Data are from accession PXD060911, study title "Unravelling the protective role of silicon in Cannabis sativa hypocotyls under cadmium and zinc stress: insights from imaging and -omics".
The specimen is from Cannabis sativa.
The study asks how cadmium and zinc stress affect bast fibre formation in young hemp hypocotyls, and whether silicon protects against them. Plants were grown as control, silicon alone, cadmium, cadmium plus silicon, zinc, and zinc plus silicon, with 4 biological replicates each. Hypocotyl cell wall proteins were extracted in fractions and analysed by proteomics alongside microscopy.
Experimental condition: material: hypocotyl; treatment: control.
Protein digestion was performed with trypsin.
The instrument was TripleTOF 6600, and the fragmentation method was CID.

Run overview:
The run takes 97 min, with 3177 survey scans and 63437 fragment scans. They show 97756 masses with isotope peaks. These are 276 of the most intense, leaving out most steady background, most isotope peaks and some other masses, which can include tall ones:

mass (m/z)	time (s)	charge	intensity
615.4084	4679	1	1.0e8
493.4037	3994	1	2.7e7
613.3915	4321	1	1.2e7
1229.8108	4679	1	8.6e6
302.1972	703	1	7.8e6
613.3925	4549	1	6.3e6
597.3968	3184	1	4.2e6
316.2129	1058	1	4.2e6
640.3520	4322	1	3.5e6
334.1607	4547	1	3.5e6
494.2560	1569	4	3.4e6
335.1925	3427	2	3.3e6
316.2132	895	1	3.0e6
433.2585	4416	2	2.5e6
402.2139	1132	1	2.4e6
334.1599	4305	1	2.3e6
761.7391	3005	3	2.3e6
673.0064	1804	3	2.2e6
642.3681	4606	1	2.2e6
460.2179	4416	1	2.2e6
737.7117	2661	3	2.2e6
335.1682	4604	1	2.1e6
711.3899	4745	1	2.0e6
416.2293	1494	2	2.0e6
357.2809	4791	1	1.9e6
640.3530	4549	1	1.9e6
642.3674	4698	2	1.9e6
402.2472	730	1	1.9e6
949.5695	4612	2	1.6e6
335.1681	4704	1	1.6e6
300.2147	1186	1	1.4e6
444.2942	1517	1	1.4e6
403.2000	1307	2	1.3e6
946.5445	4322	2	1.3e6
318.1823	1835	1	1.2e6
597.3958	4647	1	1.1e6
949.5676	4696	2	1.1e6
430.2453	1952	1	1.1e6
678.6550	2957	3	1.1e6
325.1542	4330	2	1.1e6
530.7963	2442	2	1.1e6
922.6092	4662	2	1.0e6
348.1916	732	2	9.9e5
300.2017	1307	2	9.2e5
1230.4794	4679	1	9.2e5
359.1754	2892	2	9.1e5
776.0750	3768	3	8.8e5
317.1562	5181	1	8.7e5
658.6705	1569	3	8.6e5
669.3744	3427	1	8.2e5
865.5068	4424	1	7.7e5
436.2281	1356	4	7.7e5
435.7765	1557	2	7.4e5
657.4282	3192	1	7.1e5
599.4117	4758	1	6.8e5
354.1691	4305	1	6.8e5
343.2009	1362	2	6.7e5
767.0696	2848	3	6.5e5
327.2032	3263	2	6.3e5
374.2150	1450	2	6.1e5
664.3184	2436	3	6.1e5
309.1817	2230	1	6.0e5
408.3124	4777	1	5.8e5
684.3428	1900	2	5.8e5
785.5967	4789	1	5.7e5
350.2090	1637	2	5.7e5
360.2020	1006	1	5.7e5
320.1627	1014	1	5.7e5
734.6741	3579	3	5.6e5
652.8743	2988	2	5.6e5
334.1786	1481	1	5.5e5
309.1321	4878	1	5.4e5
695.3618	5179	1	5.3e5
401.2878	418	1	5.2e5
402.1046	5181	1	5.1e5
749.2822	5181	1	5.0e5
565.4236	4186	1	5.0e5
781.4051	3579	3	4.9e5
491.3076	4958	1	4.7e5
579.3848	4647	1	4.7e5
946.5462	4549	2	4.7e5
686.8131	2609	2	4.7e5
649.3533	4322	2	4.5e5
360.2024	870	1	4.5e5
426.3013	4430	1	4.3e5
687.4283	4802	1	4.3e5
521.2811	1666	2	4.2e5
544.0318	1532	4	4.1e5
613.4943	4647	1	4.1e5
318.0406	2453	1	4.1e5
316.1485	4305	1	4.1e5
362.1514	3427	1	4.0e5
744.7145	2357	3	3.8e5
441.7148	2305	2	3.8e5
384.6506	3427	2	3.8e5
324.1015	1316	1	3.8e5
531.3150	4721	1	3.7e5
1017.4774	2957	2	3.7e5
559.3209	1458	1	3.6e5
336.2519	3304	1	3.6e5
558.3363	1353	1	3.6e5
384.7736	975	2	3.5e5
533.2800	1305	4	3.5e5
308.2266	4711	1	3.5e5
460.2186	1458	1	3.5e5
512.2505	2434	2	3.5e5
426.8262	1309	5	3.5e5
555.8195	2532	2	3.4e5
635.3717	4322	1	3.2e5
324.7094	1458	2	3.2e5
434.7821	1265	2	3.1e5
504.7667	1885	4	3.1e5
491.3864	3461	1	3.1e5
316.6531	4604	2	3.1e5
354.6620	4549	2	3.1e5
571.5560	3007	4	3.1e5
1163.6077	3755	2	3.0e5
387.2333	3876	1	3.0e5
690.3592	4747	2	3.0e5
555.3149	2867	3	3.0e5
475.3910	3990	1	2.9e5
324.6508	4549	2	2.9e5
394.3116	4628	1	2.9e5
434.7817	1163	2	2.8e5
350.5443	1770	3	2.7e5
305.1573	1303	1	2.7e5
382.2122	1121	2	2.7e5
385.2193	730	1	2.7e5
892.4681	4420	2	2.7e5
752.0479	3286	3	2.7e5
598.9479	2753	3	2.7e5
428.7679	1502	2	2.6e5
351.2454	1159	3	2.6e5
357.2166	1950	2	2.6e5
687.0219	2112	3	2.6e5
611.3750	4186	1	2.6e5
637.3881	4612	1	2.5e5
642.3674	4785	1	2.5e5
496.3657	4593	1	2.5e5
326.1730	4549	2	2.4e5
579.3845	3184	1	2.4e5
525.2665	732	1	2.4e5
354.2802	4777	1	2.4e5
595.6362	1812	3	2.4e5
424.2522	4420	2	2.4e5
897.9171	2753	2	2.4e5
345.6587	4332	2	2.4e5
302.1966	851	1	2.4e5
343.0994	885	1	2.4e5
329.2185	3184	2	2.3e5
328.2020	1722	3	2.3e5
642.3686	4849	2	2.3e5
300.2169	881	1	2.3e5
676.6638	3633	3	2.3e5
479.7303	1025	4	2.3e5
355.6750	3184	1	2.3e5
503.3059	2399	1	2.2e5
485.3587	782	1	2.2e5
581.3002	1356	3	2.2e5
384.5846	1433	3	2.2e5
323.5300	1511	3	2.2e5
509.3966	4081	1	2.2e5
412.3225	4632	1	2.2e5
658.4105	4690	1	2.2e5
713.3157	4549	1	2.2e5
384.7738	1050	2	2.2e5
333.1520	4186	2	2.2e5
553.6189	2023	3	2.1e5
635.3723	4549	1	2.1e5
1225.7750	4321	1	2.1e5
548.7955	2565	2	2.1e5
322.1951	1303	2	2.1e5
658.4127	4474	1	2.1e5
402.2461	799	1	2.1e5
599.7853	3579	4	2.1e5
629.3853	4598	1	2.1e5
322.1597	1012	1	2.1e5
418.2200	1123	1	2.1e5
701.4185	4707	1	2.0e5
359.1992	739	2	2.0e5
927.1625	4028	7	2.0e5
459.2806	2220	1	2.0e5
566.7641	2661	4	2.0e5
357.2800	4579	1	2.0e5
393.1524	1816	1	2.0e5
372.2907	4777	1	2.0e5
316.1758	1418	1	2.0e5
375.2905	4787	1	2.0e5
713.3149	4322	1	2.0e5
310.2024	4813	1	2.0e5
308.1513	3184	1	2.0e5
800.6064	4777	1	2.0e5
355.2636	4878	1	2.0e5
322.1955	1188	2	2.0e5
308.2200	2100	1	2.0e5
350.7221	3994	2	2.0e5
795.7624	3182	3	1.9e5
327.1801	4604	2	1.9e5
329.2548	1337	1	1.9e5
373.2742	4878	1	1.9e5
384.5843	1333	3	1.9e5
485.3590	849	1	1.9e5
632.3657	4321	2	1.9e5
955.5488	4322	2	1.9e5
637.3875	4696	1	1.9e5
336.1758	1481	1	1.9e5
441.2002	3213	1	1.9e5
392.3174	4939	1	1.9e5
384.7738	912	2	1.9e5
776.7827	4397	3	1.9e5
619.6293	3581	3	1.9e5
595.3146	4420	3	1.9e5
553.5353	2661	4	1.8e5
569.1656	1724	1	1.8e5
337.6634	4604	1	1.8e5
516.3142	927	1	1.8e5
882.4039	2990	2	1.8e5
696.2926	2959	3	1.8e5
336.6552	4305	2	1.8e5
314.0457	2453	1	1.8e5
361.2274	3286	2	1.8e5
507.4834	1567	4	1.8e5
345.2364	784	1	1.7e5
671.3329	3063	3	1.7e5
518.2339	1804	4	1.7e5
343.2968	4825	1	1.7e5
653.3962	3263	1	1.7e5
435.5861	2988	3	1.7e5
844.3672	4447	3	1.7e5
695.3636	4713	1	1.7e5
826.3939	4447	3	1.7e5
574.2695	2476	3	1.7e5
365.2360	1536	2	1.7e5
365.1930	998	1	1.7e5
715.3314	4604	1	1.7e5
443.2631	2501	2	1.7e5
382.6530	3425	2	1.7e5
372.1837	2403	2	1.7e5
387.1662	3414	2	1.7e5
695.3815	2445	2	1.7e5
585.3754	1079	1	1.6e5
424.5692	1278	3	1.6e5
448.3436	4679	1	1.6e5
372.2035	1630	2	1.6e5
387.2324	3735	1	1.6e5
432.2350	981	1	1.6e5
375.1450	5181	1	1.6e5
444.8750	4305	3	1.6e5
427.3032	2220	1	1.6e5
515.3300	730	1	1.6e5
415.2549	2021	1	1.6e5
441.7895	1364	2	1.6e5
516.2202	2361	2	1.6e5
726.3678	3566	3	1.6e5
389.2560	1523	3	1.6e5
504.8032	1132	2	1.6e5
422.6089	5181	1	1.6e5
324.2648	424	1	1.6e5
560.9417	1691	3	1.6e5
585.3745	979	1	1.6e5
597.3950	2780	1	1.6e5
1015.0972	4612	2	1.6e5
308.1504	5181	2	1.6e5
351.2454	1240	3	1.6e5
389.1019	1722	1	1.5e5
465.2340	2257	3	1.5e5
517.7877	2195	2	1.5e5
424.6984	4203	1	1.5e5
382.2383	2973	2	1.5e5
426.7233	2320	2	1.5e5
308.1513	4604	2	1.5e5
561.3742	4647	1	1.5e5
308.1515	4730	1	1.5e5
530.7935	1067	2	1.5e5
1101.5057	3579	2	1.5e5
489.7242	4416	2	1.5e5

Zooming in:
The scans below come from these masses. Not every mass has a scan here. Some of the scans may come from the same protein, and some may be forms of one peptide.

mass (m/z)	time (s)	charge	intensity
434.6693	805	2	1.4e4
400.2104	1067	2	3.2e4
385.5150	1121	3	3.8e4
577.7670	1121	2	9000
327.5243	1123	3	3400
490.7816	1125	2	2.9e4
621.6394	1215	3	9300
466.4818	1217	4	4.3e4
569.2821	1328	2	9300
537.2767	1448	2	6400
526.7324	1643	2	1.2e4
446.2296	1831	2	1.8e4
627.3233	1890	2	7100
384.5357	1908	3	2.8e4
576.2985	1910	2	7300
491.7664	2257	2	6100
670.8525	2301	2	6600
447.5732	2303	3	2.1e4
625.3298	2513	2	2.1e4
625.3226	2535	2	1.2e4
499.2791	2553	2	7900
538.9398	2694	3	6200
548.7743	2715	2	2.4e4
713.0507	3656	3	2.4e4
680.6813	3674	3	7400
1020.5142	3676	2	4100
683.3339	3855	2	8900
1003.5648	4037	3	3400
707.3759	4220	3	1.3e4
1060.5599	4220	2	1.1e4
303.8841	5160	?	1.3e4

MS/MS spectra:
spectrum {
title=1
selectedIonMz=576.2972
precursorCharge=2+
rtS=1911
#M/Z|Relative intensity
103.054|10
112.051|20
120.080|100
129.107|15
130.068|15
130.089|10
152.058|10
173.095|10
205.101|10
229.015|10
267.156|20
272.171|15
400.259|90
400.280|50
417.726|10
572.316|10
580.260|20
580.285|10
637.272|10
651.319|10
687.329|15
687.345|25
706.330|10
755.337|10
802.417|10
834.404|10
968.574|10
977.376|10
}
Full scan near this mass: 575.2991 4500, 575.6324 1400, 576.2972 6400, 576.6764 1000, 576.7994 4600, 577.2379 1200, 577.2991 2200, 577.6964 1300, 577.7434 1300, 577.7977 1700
Hits: {"LGFFDGDPRK": "90%"}
From: Fibronectin type III-like domain-containing protein (A0A803Q8X3)
Annotated peaks: {"immonium F": 120.080, "y1-NH3": 130.089, "int GF": 205.101, "y3": 400.259, "y5": 572.316, "b5": 580.285, "y6": 687.345, "y7": 834.404}

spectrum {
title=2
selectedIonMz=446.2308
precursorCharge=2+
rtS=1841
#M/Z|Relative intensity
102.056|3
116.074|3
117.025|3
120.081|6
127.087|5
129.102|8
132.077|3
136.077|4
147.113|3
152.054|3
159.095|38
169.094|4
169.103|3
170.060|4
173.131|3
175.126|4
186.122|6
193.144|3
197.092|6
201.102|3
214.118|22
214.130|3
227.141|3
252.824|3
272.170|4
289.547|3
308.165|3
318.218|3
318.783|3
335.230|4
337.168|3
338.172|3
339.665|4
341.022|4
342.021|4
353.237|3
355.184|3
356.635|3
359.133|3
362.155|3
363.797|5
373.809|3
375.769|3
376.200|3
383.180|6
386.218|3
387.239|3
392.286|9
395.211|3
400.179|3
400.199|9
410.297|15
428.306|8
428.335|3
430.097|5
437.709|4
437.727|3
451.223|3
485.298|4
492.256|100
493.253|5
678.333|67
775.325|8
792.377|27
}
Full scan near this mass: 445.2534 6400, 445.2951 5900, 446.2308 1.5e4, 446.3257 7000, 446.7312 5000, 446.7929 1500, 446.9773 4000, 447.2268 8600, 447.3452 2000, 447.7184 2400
Hits: {"VNWPGYR": "90%"}
From: Pectinesterase (F8388_015162, A0A7J6ET33)
Annotated peaks: {"immonium Y": 136.077, "immonium W": 159.095, "a2": 186.122, "b2-NH3": 197.092, "b2": 214.118, "y2": 338.172, "y5(2+)": 339.665, "b3-NH3": 383.180, "y3": 395.211, "b3": 400.199, "p-NH3(2+)": 437.709, "y4": 492.256, "y4+i": 493.253, "y5": 678.333, "y6": 792.377}

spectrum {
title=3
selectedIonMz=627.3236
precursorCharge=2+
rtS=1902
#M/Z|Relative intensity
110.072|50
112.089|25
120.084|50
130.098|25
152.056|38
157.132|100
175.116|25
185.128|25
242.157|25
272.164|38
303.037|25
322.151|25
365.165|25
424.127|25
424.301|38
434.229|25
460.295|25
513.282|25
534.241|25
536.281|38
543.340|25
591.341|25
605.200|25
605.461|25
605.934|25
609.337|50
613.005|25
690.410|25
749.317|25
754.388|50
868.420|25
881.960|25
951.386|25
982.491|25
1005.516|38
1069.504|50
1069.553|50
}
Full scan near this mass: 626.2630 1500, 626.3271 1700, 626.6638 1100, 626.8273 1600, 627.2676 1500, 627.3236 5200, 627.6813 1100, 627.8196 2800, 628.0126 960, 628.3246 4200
Hits: {"AISNNFATLM[+15.9949]R": "99%"}
From: Fibronectin type III-like domain-containing protein (A0A803Q8X3)
Annotated peaks: {"immonium R-NH3": 112.089, "immonium F": 120.084, "a2": 157.132, "y1": 175.116, "b2": 185.128, "b3": 272.164, "y2": 322.151, "y4": 536.281, "y6": 754.388, "y7": 868.420, "y8": 982.491, "y9-CH4SO": 1005.516, "y9": 1069.504}

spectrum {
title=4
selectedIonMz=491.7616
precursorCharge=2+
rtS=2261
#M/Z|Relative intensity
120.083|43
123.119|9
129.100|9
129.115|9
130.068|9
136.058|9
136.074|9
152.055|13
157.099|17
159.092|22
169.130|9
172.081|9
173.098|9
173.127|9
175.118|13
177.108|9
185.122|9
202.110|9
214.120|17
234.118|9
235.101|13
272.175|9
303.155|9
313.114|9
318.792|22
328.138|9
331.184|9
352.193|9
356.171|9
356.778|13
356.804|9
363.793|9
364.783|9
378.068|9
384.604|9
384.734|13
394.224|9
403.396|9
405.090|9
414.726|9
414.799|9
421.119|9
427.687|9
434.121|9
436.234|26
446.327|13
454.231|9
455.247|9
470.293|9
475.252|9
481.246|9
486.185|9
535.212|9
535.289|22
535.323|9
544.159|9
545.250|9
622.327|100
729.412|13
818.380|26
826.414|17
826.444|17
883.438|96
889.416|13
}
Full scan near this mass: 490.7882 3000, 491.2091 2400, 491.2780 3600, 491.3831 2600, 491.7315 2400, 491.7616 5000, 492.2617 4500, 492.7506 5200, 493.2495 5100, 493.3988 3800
Hits: {"VGGFSVFNR": "99%"}
From: FACT complex subunit (G4B88_005284, A0A7J6HB75)
Annotated peaks: {"immonium F": 120.083, "a2": 129.100, "immonium R": 129.115, "b2": 157.099, "y1": 175.118, "b3": 214.120, "y5-NH3(2+)": 303.155, "y3": 436.234, "int FSVF": 481.246, "y4": 535.289, "y5": 622.327, "y7": 826.414, "y8": 883.438}

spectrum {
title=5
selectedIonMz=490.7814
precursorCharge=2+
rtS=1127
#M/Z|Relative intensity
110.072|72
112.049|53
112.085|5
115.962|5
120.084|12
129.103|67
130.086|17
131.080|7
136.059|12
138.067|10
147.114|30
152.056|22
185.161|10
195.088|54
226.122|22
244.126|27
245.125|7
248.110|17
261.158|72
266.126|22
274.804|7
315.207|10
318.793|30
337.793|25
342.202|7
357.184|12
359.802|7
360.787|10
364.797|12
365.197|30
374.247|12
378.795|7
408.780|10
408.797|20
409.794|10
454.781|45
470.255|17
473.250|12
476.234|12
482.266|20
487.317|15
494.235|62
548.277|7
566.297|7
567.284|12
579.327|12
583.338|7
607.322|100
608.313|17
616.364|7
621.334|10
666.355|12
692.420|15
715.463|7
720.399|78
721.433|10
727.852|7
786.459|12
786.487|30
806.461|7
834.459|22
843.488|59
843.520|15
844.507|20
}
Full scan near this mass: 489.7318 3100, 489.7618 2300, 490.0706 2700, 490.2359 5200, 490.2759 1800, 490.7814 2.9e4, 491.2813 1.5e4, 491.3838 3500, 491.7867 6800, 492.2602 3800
Hits: {"HGAVELLNK": "99%"}
From: (R)-mandelonitrile lyase (G4B88_016288, A0A7J6GLR3)
Annotated peaks: {"immonium H": 110.072, "y1-H2O": 129.103, "y1-NH3": 130.086, "y1": 147.114, "b2": 195.088, "y2-NH3": 244.126, "y2-NH3+i": 245.125, "b3-H2O": 248.110, "y2": 261.158, "b3": 266.126, "int VEL": 342.202, "b4": 365.197, "y3": 374.247, "int ELLN": 470.255, "b5-H2O": 476.234, "p-NH3(2+)": 482.266, "y4": 487.317, "b5": 494.235, "a6": 579.327, "b6": 607.322, "y5": 616.364, "a7": 692.420, "y6": 715.463, "b7": 720.399, "y7": 786.459, "a8": 806.461, "b8": 834.459, "y8": 843.488}

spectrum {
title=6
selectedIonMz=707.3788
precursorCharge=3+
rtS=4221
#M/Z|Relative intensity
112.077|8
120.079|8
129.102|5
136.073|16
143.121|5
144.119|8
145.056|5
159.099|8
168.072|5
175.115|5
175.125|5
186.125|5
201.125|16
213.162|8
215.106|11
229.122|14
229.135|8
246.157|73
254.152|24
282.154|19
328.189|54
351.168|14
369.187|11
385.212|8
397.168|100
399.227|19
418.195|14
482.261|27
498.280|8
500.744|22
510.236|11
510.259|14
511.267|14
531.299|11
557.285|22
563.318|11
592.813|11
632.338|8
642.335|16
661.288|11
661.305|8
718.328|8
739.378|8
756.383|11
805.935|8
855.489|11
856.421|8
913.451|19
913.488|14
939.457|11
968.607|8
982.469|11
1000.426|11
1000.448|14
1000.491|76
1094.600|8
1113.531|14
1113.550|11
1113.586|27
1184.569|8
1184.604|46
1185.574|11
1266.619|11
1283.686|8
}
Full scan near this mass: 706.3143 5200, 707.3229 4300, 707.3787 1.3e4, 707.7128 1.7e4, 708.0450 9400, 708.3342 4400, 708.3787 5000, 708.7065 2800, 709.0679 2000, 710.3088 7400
Hits: {"[-17.0265]-QGLDLVDLVALSGSHTIGDAR": "99%"}
From: Peroxidase (A0A803PFH0)
Annotated peaks: {"y1": 175.115, "int LS": 201.125, "int LV": 213.162, "int VD": 215.106, "int LD": 229.122, "y2-NH3": 229.135, "y2": 246.157, "a3": 254.152, "b3": 282.154, "int DLV": 328.189, "y7(2+)": 385.212, "b4": 397.168, "int GLDL": 399.227, "y4": 418.195, "a5": 482.261, "y10(2+)": 500.744, "b5": 510.259, "y5": 531.299, "y11(2+)": 557.285, "y12(2+)": 592.813, "y6": 632.338, "y13(2+)": 642.335, "y15(2+)": 756.383, "y16(2+)": 805.935, "y8": 856.421, "y9": 913.451, "y10-H2O": 982.469, "y10": 1000.491, "y11": 1113.550, "y12": 1184.604, "y13-NH3": 1266.619, "y13": 1283.686}

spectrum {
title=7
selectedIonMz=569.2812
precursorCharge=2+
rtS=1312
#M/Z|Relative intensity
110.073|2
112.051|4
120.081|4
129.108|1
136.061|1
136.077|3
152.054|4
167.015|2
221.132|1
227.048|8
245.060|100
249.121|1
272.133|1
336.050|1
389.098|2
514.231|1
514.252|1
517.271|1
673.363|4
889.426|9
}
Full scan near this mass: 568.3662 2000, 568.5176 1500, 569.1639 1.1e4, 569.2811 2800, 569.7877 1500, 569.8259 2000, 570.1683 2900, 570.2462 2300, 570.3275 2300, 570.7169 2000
Hits: {"FTSEGVENVR": "90%"}
From: (R)-mandelonitrile lyase (G4B88_016288, A0A7J6GLR3)
Annotated peaks: {"immonium F": 120.081, "a2": 221.132, "b2": 249.121, "y4": 517.271, "y6": 673.363, "y8": 889.426}

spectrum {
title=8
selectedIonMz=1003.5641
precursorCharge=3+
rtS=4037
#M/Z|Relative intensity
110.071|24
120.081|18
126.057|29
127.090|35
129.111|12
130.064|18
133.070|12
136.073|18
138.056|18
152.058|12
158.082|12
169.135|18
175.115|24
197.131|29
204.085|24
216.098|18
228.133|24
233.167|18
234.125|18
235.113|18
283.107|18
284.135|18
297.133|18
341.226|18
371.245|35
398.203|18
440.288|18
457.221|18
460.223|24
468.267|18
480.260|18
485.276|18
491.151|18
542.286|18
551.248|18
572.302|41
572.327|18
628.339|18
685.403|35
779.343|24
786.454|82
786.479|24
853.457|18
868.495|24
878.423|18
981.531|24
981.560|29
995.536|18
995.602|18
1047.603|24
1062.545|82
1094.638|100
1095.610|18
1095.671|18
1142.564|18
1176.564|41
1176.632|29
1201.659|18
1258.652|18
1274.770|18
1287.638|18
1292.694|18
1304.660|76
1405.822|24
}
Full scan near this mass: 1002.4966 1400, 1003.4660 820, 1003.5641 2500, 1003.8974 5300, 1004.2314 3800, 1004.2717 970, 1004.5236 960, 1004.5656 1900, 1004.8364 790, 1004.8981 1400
Hits: {"VQLVQYHILPTLVSLQNFETLSNPVR": "99%"}
From: a variant or close relative of FACT complex subunit (G4B88_005284, A0A7J6HB75)
Annotated peaks: {"immonium H": 110.071, "immonium F": 120.081, "immonium R": 129.111, "immonium Y": 136.073, "int PV-CO": 169.135, "y1": 175.115, "int PV": 197.131, "b2": 228.133, "b3": 341.226, "y3": 371.245, "int SNPV": 398.203, "b4": 440.288, "y4-NH3": 468.267, "y4": 485.276, "y5": 572.327, "y6": 685.403, "y7": 786.454, "b7": 868.495, "b8": 981.560, "b18(2+)": 1047.603, "y9": 1062.545, "b9": 1094.638, "y10": 1176.632, "b11-H2O": 1274.770, "y11-NH3": 1287.638, "b11": 1292.694, "y11": 1304.660, "b12": 1405.822}

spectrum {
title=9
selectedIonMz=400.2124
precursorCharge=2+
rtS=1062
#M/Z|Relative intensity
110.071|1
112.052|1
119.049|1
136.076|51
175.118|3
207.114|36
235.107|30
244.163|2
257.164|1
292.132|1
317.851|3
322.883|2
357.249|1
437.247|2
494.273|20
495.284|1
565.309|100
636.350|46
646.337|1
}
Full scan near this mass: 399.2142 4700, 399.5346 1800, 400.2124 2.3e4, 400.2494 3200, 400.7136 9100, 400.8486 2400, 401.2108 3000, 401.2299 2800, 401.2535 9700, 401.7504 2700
Hits: {"YAAGYVR": "99%"}
From: Fibronectin type III-like domain-containing protein (A0A803Q8X3)
Annotated peaks: {"immonium Y": 136.076, "y1": 175.118, "a2": 207.114, "b2": 235.107, "y2-NH3": 257.164, "int AGY": 292.132, "y3": 437.247, "y4": 494.273, "y4+i": 495.284, "y5": 565.309, "y6": 636.350}

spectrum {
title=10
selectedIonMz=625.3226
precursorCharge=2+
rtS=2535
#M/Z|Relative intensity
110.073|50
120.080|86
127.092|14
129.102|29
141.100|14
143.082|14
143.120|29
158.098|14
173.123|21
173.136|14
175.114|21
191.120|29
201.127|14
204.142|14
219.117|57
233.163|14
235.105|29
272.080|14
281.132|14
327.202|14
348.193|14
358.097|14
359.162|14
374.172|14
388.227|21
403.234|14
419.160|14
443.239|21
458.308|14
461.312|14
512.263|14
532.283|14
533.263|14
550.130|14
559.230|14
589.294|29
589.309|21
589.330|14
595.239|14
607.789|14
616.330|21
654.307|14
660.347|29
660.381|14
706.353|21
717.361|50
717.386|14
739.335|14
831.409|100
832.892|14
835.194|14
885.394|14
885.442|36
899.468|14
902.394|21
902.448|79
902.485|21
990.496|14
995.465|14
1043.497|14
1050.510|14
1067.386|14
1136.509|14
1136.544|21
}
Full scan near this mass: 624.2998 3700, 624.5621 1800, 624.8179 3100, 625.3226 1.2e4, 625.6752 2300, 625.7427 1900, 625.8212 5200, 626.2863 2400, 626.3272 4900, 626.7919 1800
Hits: {"LSFANGAWVER": "99%"}
From: Serpin domain-containing protein (G4B88_024361, A0A7J6H5H4)
Annotated peaks: {"immonium F": 120.080, "y1-NH3": 158.098, "a2": 173.123, "y1": 175.114, "b2": 201.127, "b3": 348.193, "y3": 403.234, "b5": 533.263, "y4": 589.309, "p-H2O(2+)": 616.330, "y5": 660.347, "y6": 717.361, "y7": 831.409, "y8-NH3": 885.442, "y8": 902.448, "y10": 1136.544}

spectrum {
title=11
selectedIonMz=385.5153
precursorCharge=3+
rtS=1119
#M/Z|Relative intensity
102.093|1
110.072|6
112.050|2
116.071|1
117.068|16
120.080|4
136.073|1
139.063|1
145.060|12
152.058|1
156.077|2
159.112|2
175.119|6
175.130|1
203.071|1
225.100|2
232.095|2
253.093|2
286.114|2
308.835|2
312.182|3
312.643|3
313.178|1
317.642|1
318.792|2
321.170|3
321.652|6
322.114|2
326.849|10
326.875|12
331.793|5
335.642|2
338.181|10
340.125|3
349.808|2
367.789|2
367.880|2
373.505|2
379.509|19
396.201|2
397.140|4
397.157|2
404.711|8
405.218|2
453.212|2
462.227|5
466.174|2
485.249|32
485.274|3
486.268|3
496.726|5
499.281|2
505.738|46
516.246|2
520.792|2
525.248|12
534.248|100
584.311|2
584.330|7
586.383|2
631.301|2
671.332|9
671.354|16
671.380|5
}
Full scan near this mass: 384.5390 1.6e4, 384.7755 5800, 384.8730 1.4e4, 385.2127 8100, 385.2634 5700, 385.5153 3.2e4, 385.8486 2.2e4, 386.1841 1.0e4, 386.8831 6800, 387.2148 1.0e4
Hits: {"SGSDHSVFYR": "99%"}
From: Pectinesterase (F8388_015162, A0A7J6ET33)
Annotated peaks: {"immonium H": 110.072, "a2": 117.068, "immonium F": 120.080, "immonium Y": 136.073, "b2": 145.060, "y1": 175.119, "int HS": 225.100, "b3": 232.095, "int DH": 253.093, "b6(2+)": 286.114, "int SDH-H2O": 322.114, "b7(2+)": 335.642, "y2": 338.181, "int SDH": 340.125, "p-H2O(3+)": 379.509, "y6-NH3(2+)": 396.201, "int GSDH": 397.140, "y6(2+)": 404.711, "y6(2+)+i": 405.218, "y7-H2O(2+)": 453.212, "y7(2+)": 462.227, "b5-H2O": 466.174, "y3": 485.249, "y8-H2O(2+)": 496.726, "y8(2+)": 505.738, "y9-H2O(2+)": 525.248, "y9(2+)": 534.248, "y4": 584.311, "y5": 671.354}

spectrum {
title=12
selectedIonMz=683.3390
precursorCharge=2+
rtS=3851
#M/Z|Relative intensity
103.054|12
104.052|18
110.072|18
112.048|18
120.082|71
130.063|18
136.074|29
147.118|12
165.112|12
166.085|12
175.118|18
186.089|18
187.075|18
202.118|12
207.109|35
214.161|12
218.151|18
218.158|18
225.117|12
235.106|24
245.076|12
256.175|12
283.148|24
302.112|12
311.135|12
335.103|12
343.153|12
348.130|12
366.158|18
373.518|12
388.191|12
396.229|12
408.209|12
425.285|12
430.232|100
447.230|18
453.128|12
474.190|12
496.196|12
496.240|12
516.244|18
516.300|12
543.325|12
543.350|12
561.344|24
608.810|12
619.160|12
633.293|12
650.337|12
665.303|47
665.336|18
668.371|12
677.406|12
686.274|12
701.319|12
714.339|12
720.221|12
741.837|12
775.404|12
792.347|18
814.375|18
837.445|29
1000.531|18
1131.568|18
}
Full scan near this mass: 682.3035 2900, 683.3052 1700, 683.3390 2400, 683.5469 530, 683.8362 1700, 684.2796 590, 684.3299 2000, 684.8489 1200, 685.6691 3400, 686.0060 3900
Hits: {"FSMYFFLPDAK": "99%"}
From: Serpin domain-containing protein (G4B88_024361, A0A7J6H5H4)
Annotated peaks: {"immonium M": 104.052, "immonium F": 120.082, "immonium Y": 136.074, "y1": 147.118, "a2": 207.109, "y2": 218.151, "b2": 235.106, "b3-H2O": 348.130, "b3": 366.158, "y4": 430.232, "y5": 543.325, "y7": 837.445, "y8": 1000.531, "y9": 1131.568}

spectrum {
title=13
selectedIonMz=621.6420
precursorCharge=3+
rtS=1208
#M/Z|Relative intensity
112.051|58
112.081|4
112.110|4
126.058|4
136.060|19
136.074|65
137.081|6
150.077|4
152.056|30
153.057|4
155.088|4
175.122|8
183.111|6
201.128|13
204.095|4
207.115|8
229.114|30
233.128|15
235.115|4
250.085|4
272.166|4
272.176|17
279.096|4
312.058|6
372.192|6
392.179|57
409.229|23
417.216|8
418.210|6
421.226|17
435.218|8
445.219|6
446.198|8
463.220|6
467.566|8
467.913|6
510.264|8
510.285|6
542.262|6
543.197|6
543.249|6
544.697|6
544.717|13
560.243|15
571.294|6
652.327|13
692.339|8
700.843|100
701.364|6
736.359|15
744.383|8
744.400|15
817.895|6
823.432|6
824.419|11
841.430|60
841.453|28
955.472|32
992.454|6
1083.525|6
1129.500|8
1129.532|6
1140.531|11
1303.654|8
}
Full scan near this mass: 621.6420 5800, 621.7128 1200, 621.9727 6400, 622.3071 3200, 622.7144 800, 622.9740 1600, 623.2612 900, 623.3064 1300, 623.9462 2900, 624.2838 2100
Hits: {"IDYAPYGQNPPHTHPR": "99%"}
From: Cupin type-1 domain-containing protein (G4B88_028659, A0A7J6EB20)
Annotated peaks: {"immonium Y": 136.074, "y1": 175.122, "a2": 201.128, "b2": 229.114, "int PH": 235.115, "y2": 272.176, "int DY": 279.096, "b3": 392.179, "y3": 409.229, "y7(2+)": 421.226, "a4": 435.218, "b4-H2O": 445.219, "int PYGQ": 446.198, "b4": 463.220, "y4": 510.285, "y9(2+)": 542.262, "int PYGQN": 560.243, "y11(2+)": 652.327, "y12-NH3(2+)": 692.339, "y12(2+)": 700.843, "y13(2+)": 736.359, "y6": 744.383, "y14(2+)": 817.895, "y7-H2O": 823.432, "y7-NH3": 824.419, "y7": 841.453, "y8": 955.472, "y9": 1083.525, "y10": 1140.531, "y11": 1303.654}

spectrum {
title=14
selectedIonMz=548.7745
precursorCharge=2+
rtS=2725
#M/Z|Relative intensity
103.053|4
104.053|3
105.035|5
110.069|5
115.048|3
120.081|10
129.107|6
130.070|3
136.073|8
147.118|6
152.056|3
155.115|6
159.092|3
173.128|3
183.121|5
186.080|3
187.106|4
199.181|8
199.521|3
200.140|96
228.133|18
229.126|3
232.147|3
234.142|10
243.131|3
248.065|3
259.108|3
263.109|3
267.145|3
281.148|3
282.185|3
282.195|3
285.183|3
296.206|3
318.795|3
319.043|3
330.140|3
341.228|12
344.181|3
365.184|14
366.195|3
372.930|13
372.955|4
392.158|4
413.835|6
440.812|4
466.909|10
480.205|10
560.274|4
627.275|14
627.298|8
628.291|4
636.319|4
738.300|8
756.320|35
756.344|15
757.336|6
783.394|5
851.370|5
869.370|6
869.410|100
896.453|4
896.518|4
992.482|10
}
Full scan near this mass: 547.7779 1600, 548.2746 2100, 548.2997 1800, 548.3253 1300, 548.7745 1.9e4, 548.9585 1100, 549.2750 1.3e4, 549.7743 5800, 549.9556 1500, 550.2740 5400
Hits: {"NLLEFDMSK": "99%"}
From: Leucine-rich repeat-containing N-terminal plant-type domain-containing protein (G4B88_012291, A0A7J6I592)
Annotated peaks: {"immonium M": 104.053, "immonium F": 120.081, "y1": 147.118, "a2": 200.140, "b2": 228.133, "y2": 234.142, "int LE": 243.131, "b3": 341.228, "y3": 365.184, "y4": 480.205, "y5": 627.275, "y6-H2O": 738.300, "y6": 756.320, "y6+i": 757.336, "y7-H2O": 851.370, "y7": 869.410}

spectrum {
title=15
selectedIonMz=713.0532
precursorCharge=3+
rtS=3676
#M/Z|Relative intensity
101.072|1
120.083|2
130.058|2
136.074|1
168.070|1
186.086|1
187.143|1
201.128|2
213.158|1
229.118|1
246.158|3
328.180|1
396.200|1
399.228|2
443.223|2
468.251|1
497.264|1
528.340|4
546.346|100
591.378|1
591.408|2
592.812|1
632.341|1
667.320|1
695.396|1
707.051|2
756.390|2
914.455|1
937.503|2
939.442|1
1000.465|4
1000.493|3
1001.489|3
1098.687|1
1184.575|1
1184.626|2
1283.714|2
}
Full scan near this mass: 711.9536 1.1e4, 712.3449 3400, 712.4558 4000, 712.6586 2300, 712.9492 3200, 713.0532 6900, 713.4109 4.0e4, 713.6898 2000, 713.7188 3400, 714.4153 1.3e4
Compared with scan 6, this peptide measures about 17.02 Da heavier. Recurring here: that scan's y2, y6, y10, y12, y12(2+) and y15(2+).
Hits: {"QGLDLVDLVALSGSHTIGDAR": "90%"}
From: Peroxidase (A0A803PFH0)
Annotated peaks: {"a1": 101.072, "b2": 186.086, "y2": 246.158, "b4-H2O": 396.200, "y12(2+)": 592.812, "y6": 632.341, "p-H2O(3+)": 707.051, "y15(2+)": 756.390, "b19-H2O(2+)": 937.503, "y10": 1000.493, "y10+i": 1001.489, "y12": 1184.626, "y13": 1283.714}

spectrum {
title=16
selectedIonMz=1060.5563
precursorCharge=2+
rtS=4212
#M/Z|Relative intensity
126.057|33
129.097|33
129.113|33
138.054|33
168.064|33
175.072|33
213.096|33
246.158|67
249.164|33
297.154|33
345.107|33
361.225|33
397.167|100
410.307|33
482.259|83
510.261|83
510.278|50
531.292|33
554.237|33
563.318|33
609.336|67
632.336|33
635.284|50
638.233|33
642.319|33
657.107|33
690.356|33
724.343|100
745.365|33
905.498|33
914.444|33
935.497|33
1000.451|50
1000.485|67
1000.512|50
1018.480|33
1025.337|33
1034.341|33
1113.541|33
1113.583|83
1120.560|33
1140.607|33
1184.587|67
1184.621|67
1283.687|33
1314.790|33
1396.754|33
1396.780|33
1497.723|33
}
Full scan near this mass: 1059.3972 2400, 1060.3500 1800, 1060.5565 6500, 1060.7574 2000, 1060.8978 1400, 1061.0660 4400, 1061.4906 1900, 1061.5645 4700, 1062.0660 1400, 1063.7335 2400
Same neutral mass as scan 6, in a different charge state and at about the same time. Shared peaks include scan 6's b4, b5, y2, y5, y6, y10, y12 and y13.
Hits: {"[-17.0265]-QGLDLVDLVALSGSHTIGDAR": "99%"}
From: Peroxidase (A0A803PFH0)
Annotated peaks: {"immonium R": 129.113, "y2": 246.158, "b4": 397.167, "a5": 482.259, "b5": 510.261, "y5": 531.292, "b6": 609.336, "y6": 632.336, "y13(2+)": 642.319, "y14-NH3(2+)": 690.356, "b7": 724.343, "y10": 1000.485, "y11": 1113.583, "y12": 1184.587, "y13": 1283.687, "y14": 1396.754}

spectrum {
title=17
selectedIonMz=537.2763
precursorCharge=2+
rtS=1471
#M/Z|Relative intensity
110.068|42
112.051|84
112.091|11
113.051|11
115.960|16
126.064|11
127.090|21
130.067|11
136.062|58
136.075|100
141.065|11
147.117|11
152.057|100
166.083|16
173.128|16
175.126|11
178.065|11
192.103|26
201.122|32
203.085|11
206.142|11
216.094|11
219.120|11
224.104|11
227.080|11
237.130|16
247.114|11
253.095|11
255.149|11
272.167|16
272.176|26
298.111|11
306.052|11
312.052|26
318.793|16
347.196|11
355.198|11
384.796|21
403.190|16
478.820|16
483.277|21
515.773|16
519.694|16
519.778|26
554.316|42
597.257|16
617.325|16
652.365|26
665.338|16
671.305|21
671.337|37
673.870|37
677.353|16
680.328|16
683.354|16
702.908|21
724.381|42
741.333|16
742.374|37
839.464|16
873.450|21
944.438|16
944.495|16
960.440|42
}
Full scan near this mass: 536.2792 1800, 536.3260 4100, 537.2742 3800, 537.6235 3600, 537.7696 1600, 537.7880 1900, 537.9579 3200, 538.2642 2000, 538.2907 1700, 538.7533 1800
Hits: {"ISMANDAVPR": "95%"}
From: pectinesterase (LOC115712771, A0A803PJ55)
Annotated peaks: {"a2": 173.128, "y1": 175.126, "b2": 201.122, "y2-NH3": 255.149, "y2": 272.176, "b4": 403.190, "y6": 671.337, "y7-H2O": 724.381, "y7": 742.374, "y8": 873.450, "y9": 960.440}

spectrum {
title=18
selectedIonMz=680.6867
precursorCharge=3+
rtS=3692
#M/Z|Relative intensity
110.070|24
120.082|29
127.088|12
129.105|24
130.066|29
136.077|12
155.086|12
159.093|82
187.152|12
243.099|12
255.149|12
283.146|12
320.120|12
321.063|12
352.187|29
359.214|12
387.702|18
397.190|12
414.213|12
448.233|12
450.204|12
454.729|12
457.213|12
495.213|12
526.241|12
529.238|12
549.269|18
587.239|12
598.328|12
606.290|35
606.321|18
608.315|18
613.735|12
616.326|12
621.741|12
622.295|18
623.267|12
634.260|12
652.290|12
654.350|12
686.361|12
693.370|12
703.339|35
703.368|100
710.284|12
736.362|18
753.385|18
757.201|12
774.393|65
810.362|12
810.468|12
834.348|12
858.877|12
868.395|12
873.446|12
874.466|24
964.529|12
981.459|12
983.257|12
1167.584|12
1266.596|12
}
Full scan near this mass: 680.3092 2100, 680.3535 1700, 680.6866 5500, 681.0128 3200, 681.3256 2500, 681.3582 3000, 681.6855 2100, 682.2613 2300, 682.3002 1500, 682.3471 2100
Hits: {"LDPGQGWNLWVAPGTAMAR": "90%"}
From: Thaumatin-like protein (G4B88_014353, A0A7J6I8M9)
Annotated peaks: {"immonium W": 159.093, "y7(2+)": 352.187, "y8(2+)": 387.702, "int WNL": 414.213, "y4": 448.233, "int PGQGW": 526.241, "int PGTAMA": 529.238, "y5": 549.269, "y6": 606.290, "y7": 703.368, "b7-H2O": 736.362, "y8": 774.393, "b8": 868.395, "y9": 873.446, "b9": 981.459, "b10": 1167.584, "b11": 1266.596}

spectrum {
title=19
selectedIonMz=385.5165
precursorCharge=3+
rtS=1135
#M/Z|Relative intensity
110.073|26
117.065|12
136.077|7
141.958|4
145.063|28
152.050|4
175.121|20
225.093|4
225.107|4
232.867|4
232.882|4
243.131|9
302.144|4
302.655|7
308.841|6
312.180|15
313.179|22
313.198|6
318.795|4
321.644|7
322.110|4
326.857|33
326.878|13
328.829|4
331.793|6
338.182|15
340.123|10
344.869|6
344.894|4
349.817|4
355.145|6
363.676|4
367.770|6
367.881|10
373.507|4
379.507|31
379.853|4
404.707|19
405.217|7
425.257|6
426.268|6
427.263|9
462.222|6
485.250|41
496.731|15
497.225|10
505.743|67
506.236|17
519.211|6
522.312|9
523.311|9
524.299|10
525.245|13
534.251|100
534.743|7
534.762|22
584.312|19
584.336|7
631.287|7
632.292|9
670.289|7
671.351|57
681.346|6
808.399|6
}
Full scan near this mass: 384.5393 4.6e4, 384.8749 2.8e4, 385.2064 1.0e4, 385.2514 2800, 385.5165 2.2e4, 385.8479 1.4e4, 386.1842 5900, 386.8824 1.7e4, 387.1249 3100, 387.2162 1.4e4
Same precursor as scan 11 and at about the same time. Recurring here: that scan's y2, y3, y4, y5, y6(2+), y7(2+), y8(2+) and y9(2+).
Hits: {"SGSDHSVFYR": "99%"}
From: Pectinesterase (F8388_015162, A0A7J6ET33)
Annotated peaks: {"immonium H": 110.073, "a2": 117.065, "immonium Y": 136.077, "b2": 145.063, "y1": 175.121, "y3(2+)": 243.131, "int SDH-H2O": 322.110, "y2": 338.182, "int SDH": 340.123, "p-H2O(3+)": 379.507, "y6(2+)": 404.707, "y7(2+)": 462.222, "y3": 485.250, "y8-H2O(2+)": 496.731, "y8-NH3(2+)": 497.225, "y8(2+)": 505.743, "y9-H2O(2+)": 525.245, "y9(2+)": 534.251, "y9(2+)+i": 534.762, "y4": 584.312, "b7": 670.289, "y5": 671.351, "y6": 808.399}

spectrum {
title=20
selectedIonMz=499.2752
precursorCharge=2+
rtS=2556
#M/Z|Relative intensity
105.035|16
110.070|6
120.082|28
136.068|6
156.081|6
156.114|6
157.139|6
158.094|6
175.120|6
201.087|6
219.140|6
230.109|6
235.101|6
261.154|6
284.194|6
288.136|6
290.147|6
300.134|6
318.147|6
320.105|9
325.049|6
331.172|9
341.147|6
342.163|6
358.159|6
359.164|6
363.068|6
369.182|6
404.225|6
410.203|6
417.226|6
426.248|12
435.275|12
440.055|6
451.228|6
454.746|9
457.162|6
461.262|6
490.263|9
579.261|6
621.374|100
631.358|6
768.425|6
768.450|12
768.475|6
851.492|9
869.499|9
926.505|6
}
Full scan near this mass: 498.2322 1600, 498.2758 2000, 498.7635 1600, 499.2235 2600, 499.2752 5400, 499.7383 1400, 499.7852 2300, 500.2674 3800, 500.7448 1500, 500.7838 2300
Hits: {"AGTFSVFIR": "90%"}
From: FACT complex subunit (G4B88_005284, A0A7J6HB75)
Annotated peaks: {"immonium F": 120.082, "y1-NH3": 158.094, "y1": 175.120, "b3": 230.109, "b4-H2O": 359.164, "y7-H2O(2+)": 426.248, "y3": 435.275, "y8-H2O(2+)": 454.746, "p-H2O(2+)": 490.263, "y5": 621.374, "y6": 768.450, "y7-H2O": 851.492, "y7": 869.499, "y8": 926.505}

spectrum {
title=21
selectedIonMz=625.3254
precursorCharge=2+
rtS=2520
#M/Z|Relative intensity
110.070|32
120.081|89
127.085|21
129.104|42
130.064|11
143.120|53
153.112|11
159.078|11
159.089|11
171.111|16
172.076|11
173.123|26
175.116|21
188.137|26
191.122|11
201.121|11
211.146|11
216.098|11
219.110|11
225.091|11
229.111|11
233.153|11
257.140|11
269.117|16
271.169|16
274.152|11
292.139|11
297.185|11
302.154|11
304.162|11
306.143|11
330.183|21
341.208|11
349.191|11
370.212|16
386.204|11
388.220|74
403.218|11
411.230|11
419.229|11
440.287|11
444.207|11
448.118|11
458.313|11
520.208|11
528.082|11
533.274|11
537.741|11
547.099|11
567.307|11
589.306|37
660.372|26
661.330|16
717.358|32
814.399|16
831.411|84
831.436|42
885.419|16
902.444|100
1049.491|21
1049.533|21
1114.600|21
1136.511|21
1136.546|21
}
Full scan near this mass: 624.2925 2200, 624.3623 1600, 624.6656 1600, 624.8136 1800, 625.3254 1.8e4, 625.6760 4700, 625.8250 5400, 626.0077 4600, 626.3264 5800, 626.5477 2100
The same precursor as scan 10 and at about the same time. Shared peaks include that scan's b2, b5, y1, y4, y6, y7, y8 and y10.
Hits: {"LSFANGAWVER": "99%"}
From: Serpin domain-containing protein (G4B88_024361, A0A7J6H5H4)
Annotated peaks: {"immonium F": 120.081, "immonium W": 159.089, "a2": 173.123, "y1": 175.116, "b2": 201.121, "int FA": 219.110, "y2": 304.162, "int SFA": 306.143, "b3-H2O": 330.183, "y3-NH3": 386.204, "y3": 403.218, "b4": 419.229, "b5": 533.274, "y4": 589.306, "b7": 661.330, "y6": 717.358, "y7-NH3": 814.399, "y7": 831.411, "y8-NH3": 885.419, "y8": 902.444, "y9": 1049.533, "y10": 1136.546}

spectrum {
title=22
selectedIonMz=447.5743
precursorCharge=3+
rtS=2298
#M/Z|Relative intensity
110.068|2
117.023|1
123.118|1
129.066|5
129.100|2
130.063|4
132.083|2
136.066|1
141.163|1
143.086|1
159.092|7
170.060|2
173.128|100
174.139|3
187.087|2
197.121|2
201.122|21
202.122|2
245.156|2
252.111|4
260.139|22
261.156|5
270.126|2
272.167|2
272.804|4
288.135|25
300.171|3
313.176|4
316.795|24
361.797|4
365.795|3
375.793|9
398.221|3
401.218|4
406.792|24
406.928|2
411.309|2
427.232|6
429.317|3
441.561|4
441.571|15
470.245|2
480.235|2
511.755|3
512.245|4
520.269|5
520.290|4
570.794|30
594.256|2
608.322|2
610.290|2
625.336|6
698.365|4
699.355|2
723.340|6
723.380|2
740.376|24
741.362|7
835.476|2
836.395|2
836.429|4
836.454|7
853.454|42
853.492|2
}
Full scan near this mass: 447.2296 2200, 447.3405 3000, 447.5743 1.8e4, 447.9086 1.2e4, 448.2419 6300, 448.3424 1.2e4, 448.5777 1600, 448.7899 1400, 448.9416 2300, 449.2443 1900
Hits: {"SLTWLDLNHNK": "99%"}
From: Leucine-rich repeat-containing N-terminal plant-type domain-containing protein (G4B88_012291, A0A7J6I592)
Annotated peaks: {"y1-H2O": 129.100, "immonium W": 159.092, "a2": 173.128, "b2": 201.122, "b2+i": 202.122, "int NH": 252.111, "int TW-CO": 260.139, "y2": 261.156, "int TW-H2O": 270.126, "int TW": 288.135, "int WL": 300.171, "y5(2+)": 313.176, "y3": 398.221, "int LTW": 401.218, "y7(2+)": 427.232, "p-H2O(3+)": 441.571, "b4-H2O": 470.245, "y8-NH3(2+)": 511.755, "y4": 512.245, "y8(2+)": 520.269, "y9(2+)": 570.794, "y5-NH3": 608.322, "y5": 625.336, "b6-H2O": 698.365, "y6-NH3": 723.340, "y6": 740.376, "y7-NH3": 836.429, "y7": 853.454}

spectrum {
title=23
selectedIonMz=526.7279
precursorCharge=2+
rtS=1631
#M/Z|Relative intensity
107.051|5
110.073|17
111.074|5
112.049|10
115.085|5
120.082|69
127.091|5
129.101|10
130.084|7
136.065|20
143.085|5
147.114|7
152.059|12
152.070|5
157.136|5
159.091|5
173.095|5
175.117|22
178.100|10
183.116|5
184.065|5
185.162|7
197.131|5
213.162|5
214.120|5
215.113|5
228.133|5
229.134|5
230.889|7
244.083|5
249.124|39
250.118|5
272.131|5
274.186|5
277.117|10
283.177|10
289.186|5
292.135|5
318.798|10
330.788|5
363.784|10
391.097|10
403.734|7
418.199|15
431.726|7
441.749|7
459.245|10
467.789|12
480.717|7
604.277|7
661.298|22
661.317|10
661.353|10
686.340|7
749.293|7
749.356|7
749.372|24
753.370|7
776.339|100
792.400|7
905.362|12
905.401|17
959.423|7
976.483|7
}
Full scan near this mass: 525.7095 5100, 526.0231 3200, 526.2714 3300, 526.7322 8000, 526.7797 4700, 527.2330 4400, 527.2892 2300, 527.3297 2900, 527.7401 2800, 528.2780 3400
Hits: {"FEDGWENR": "99%"}
From: Calreticulin (F8388_009913, A0A7J6HB83)
Annotated peaks: {"immonium F": 120.082, "immonium W": 159.091, "y1": 175.117, "a2": 249.124, "y2-NH3": 272.131, "b2": 277.117, "y3": 418.199, "y4": 604.277, "y5": 661.298, "y7": 905.362}

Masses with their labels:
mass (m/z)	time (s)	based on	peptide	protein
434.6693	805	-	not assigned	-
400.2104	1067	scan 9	YAAGYVR	Fibronectin type III-like domain-containing protein (A0A803Q8X3)
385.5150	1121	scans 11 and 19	SGSDHSVFYR	Pectinesterase (A0A7J6ET33)
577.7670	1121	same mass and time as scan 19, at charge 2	SGSDHSVFYR	Pectinesterase (A0A7J6ET33)
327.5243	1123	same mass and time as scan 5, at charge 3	HGAVELLNK	(R)-mandelonitrile lyase (A0A7J6GLR3)
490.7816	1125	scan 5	HGAVELLNK	(R)-mandelonitrile lyase (A0A7J6GLR3)
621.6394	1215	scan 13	IDYAPYGQNPPHTHPR	Cupin type-1 domain-containing protein (A0A7J6EB20)
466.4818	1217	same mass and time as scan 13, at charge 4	IDYAPYGQNPPHTHPR	Cupin type-1 domain-containing protein (A0A7J6EB20)
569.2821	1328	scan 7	FTSEGVENVR	(R)-mandelonitrile lyase (A0A7J6GLR3)
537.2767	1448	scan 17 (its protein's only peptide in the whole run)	ISMANDAVPR	pectinesterase (A0A803PJ55) (rests on one peptide)
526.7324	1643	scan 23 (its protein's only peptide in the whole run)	FEDGWENR	Calreticulin (A0A7J6HB83) (rests on one peptide)
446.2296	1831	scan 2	VNWPGYR	Pectinesterase (A0A7J6ET33)
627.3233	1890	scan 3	AISNNFATLM[+15.9949]R	Fibronectin type III-like domain-containing protein (A0A803Q8X3)
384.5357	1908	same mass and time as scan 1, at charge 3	LGFFDGDPRK	Fibronectin type III-like domain-containing protein (A0A803Q8X3)
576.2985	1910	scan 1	LGFFDGDPRK	Fibronectin type III-like domain-containing protein (A0A803Q8X3)
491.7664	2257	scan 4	VGGFSVFNR	FACT complex subunit (A0A7J6HB75)
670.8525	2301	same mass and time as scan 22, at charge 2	SLTWLDLNHNK	Leucine-rich repeat-containing N-terminal plant-type domain-containing protein (A0A7J6I592)
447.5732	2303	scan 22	SLTWLDLNHNK	Leucine-rich repeat-containing N-terminal plant-type domain-containing protein (A0A7J6I592)
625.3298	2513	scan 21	LSFANGAWVER	Serpin domain-containing protein (A0A7J6H5H4)
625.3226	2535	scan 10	LSFANGAWVER	Serpin domain-containing protein (A0A7J6H5H4)
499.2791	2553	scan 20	AGTFSVFIR	FACT complex subunit (A0A7J6HB75)
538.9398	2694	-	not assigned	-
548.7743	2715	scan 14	NLLEFDMSK	Leucine-rich repeat-containing N-terminal plant-type domain-containing protein (A0A7J6I592)
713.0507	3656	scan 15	QGLDLVDLVALSGSHTIGDAR	Peroxidase (A0A803PFH0)
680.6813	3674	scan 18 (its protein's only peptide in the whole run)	LDPGQGWNLWVAPGTAMAR	Thaumatin-like protein (A0A7J6I8M9) (rests on one peptide)
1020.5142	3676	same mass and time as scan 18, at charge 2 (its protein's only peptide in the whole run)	LDPGQGWNLWVAPGTAMAR	Thaumatin-like protein (A0A7J6I8M9) (rests on one peptide)
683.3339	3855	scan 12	FSMYFFLPDAK	Serpin domain-containing protein (A0A7J6H5H4)
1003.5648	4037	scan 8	VQLVQYHILPTLVSLQNFETLSNPVR	a variant or close relative of FACT complex subunit (A0A7J6HB75)
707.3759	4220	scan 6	[-17.0265]-QGLDLVDLVALSGSHTIGDAR	Peroxidase (A0A803PFH0)
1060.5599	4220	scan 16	[-17.0265]-QGLDLVDLVALSGSHTIGDAR	Peroxidase (A0A803PFH0)
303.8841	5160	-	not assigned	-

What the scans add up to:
- Scans 1, 3 and 9: 3 peptides of Fibronectin type III-like domain-containing protein (A0A803Q8X3). These scans cover residues 184-190 and 351-371 of its 766 residues.
- Scans 2, 11 and 19: 2 peptides of Pectinesterase (F8388_015162, A0A7J6ET33). These scans cover residues 333-342 and 484-490 of its 524 residues.
- Scans 4, 8 and 20: 3 peptides of FACT complex subunit (G4B88_005284, A0A7J6HB75) or of its close relatives.
- Scans 5 and 7: 2 peptides of (R)-mandelonitrile lyase (G4B88_016288, A0A7J6GLR3). These scans cover residues 220-228 and 637-646 of its 2220 residues.
- Scans 10, 12 and 21: 2 peptides of Serpin domain-containing protein (G4B88_024361, A0A7J6H5H4). These scans cover residues 92-102 and 234-244 of its 390 residues.
- Scans 14 and 22: 2 peptides of Leucine-rich repeat-containing N-terminal plant-type domain-containing protein (G4B88_012291, A0A7J6I592). These scans cover residues 644-652 and 658-668 of its 726 residues.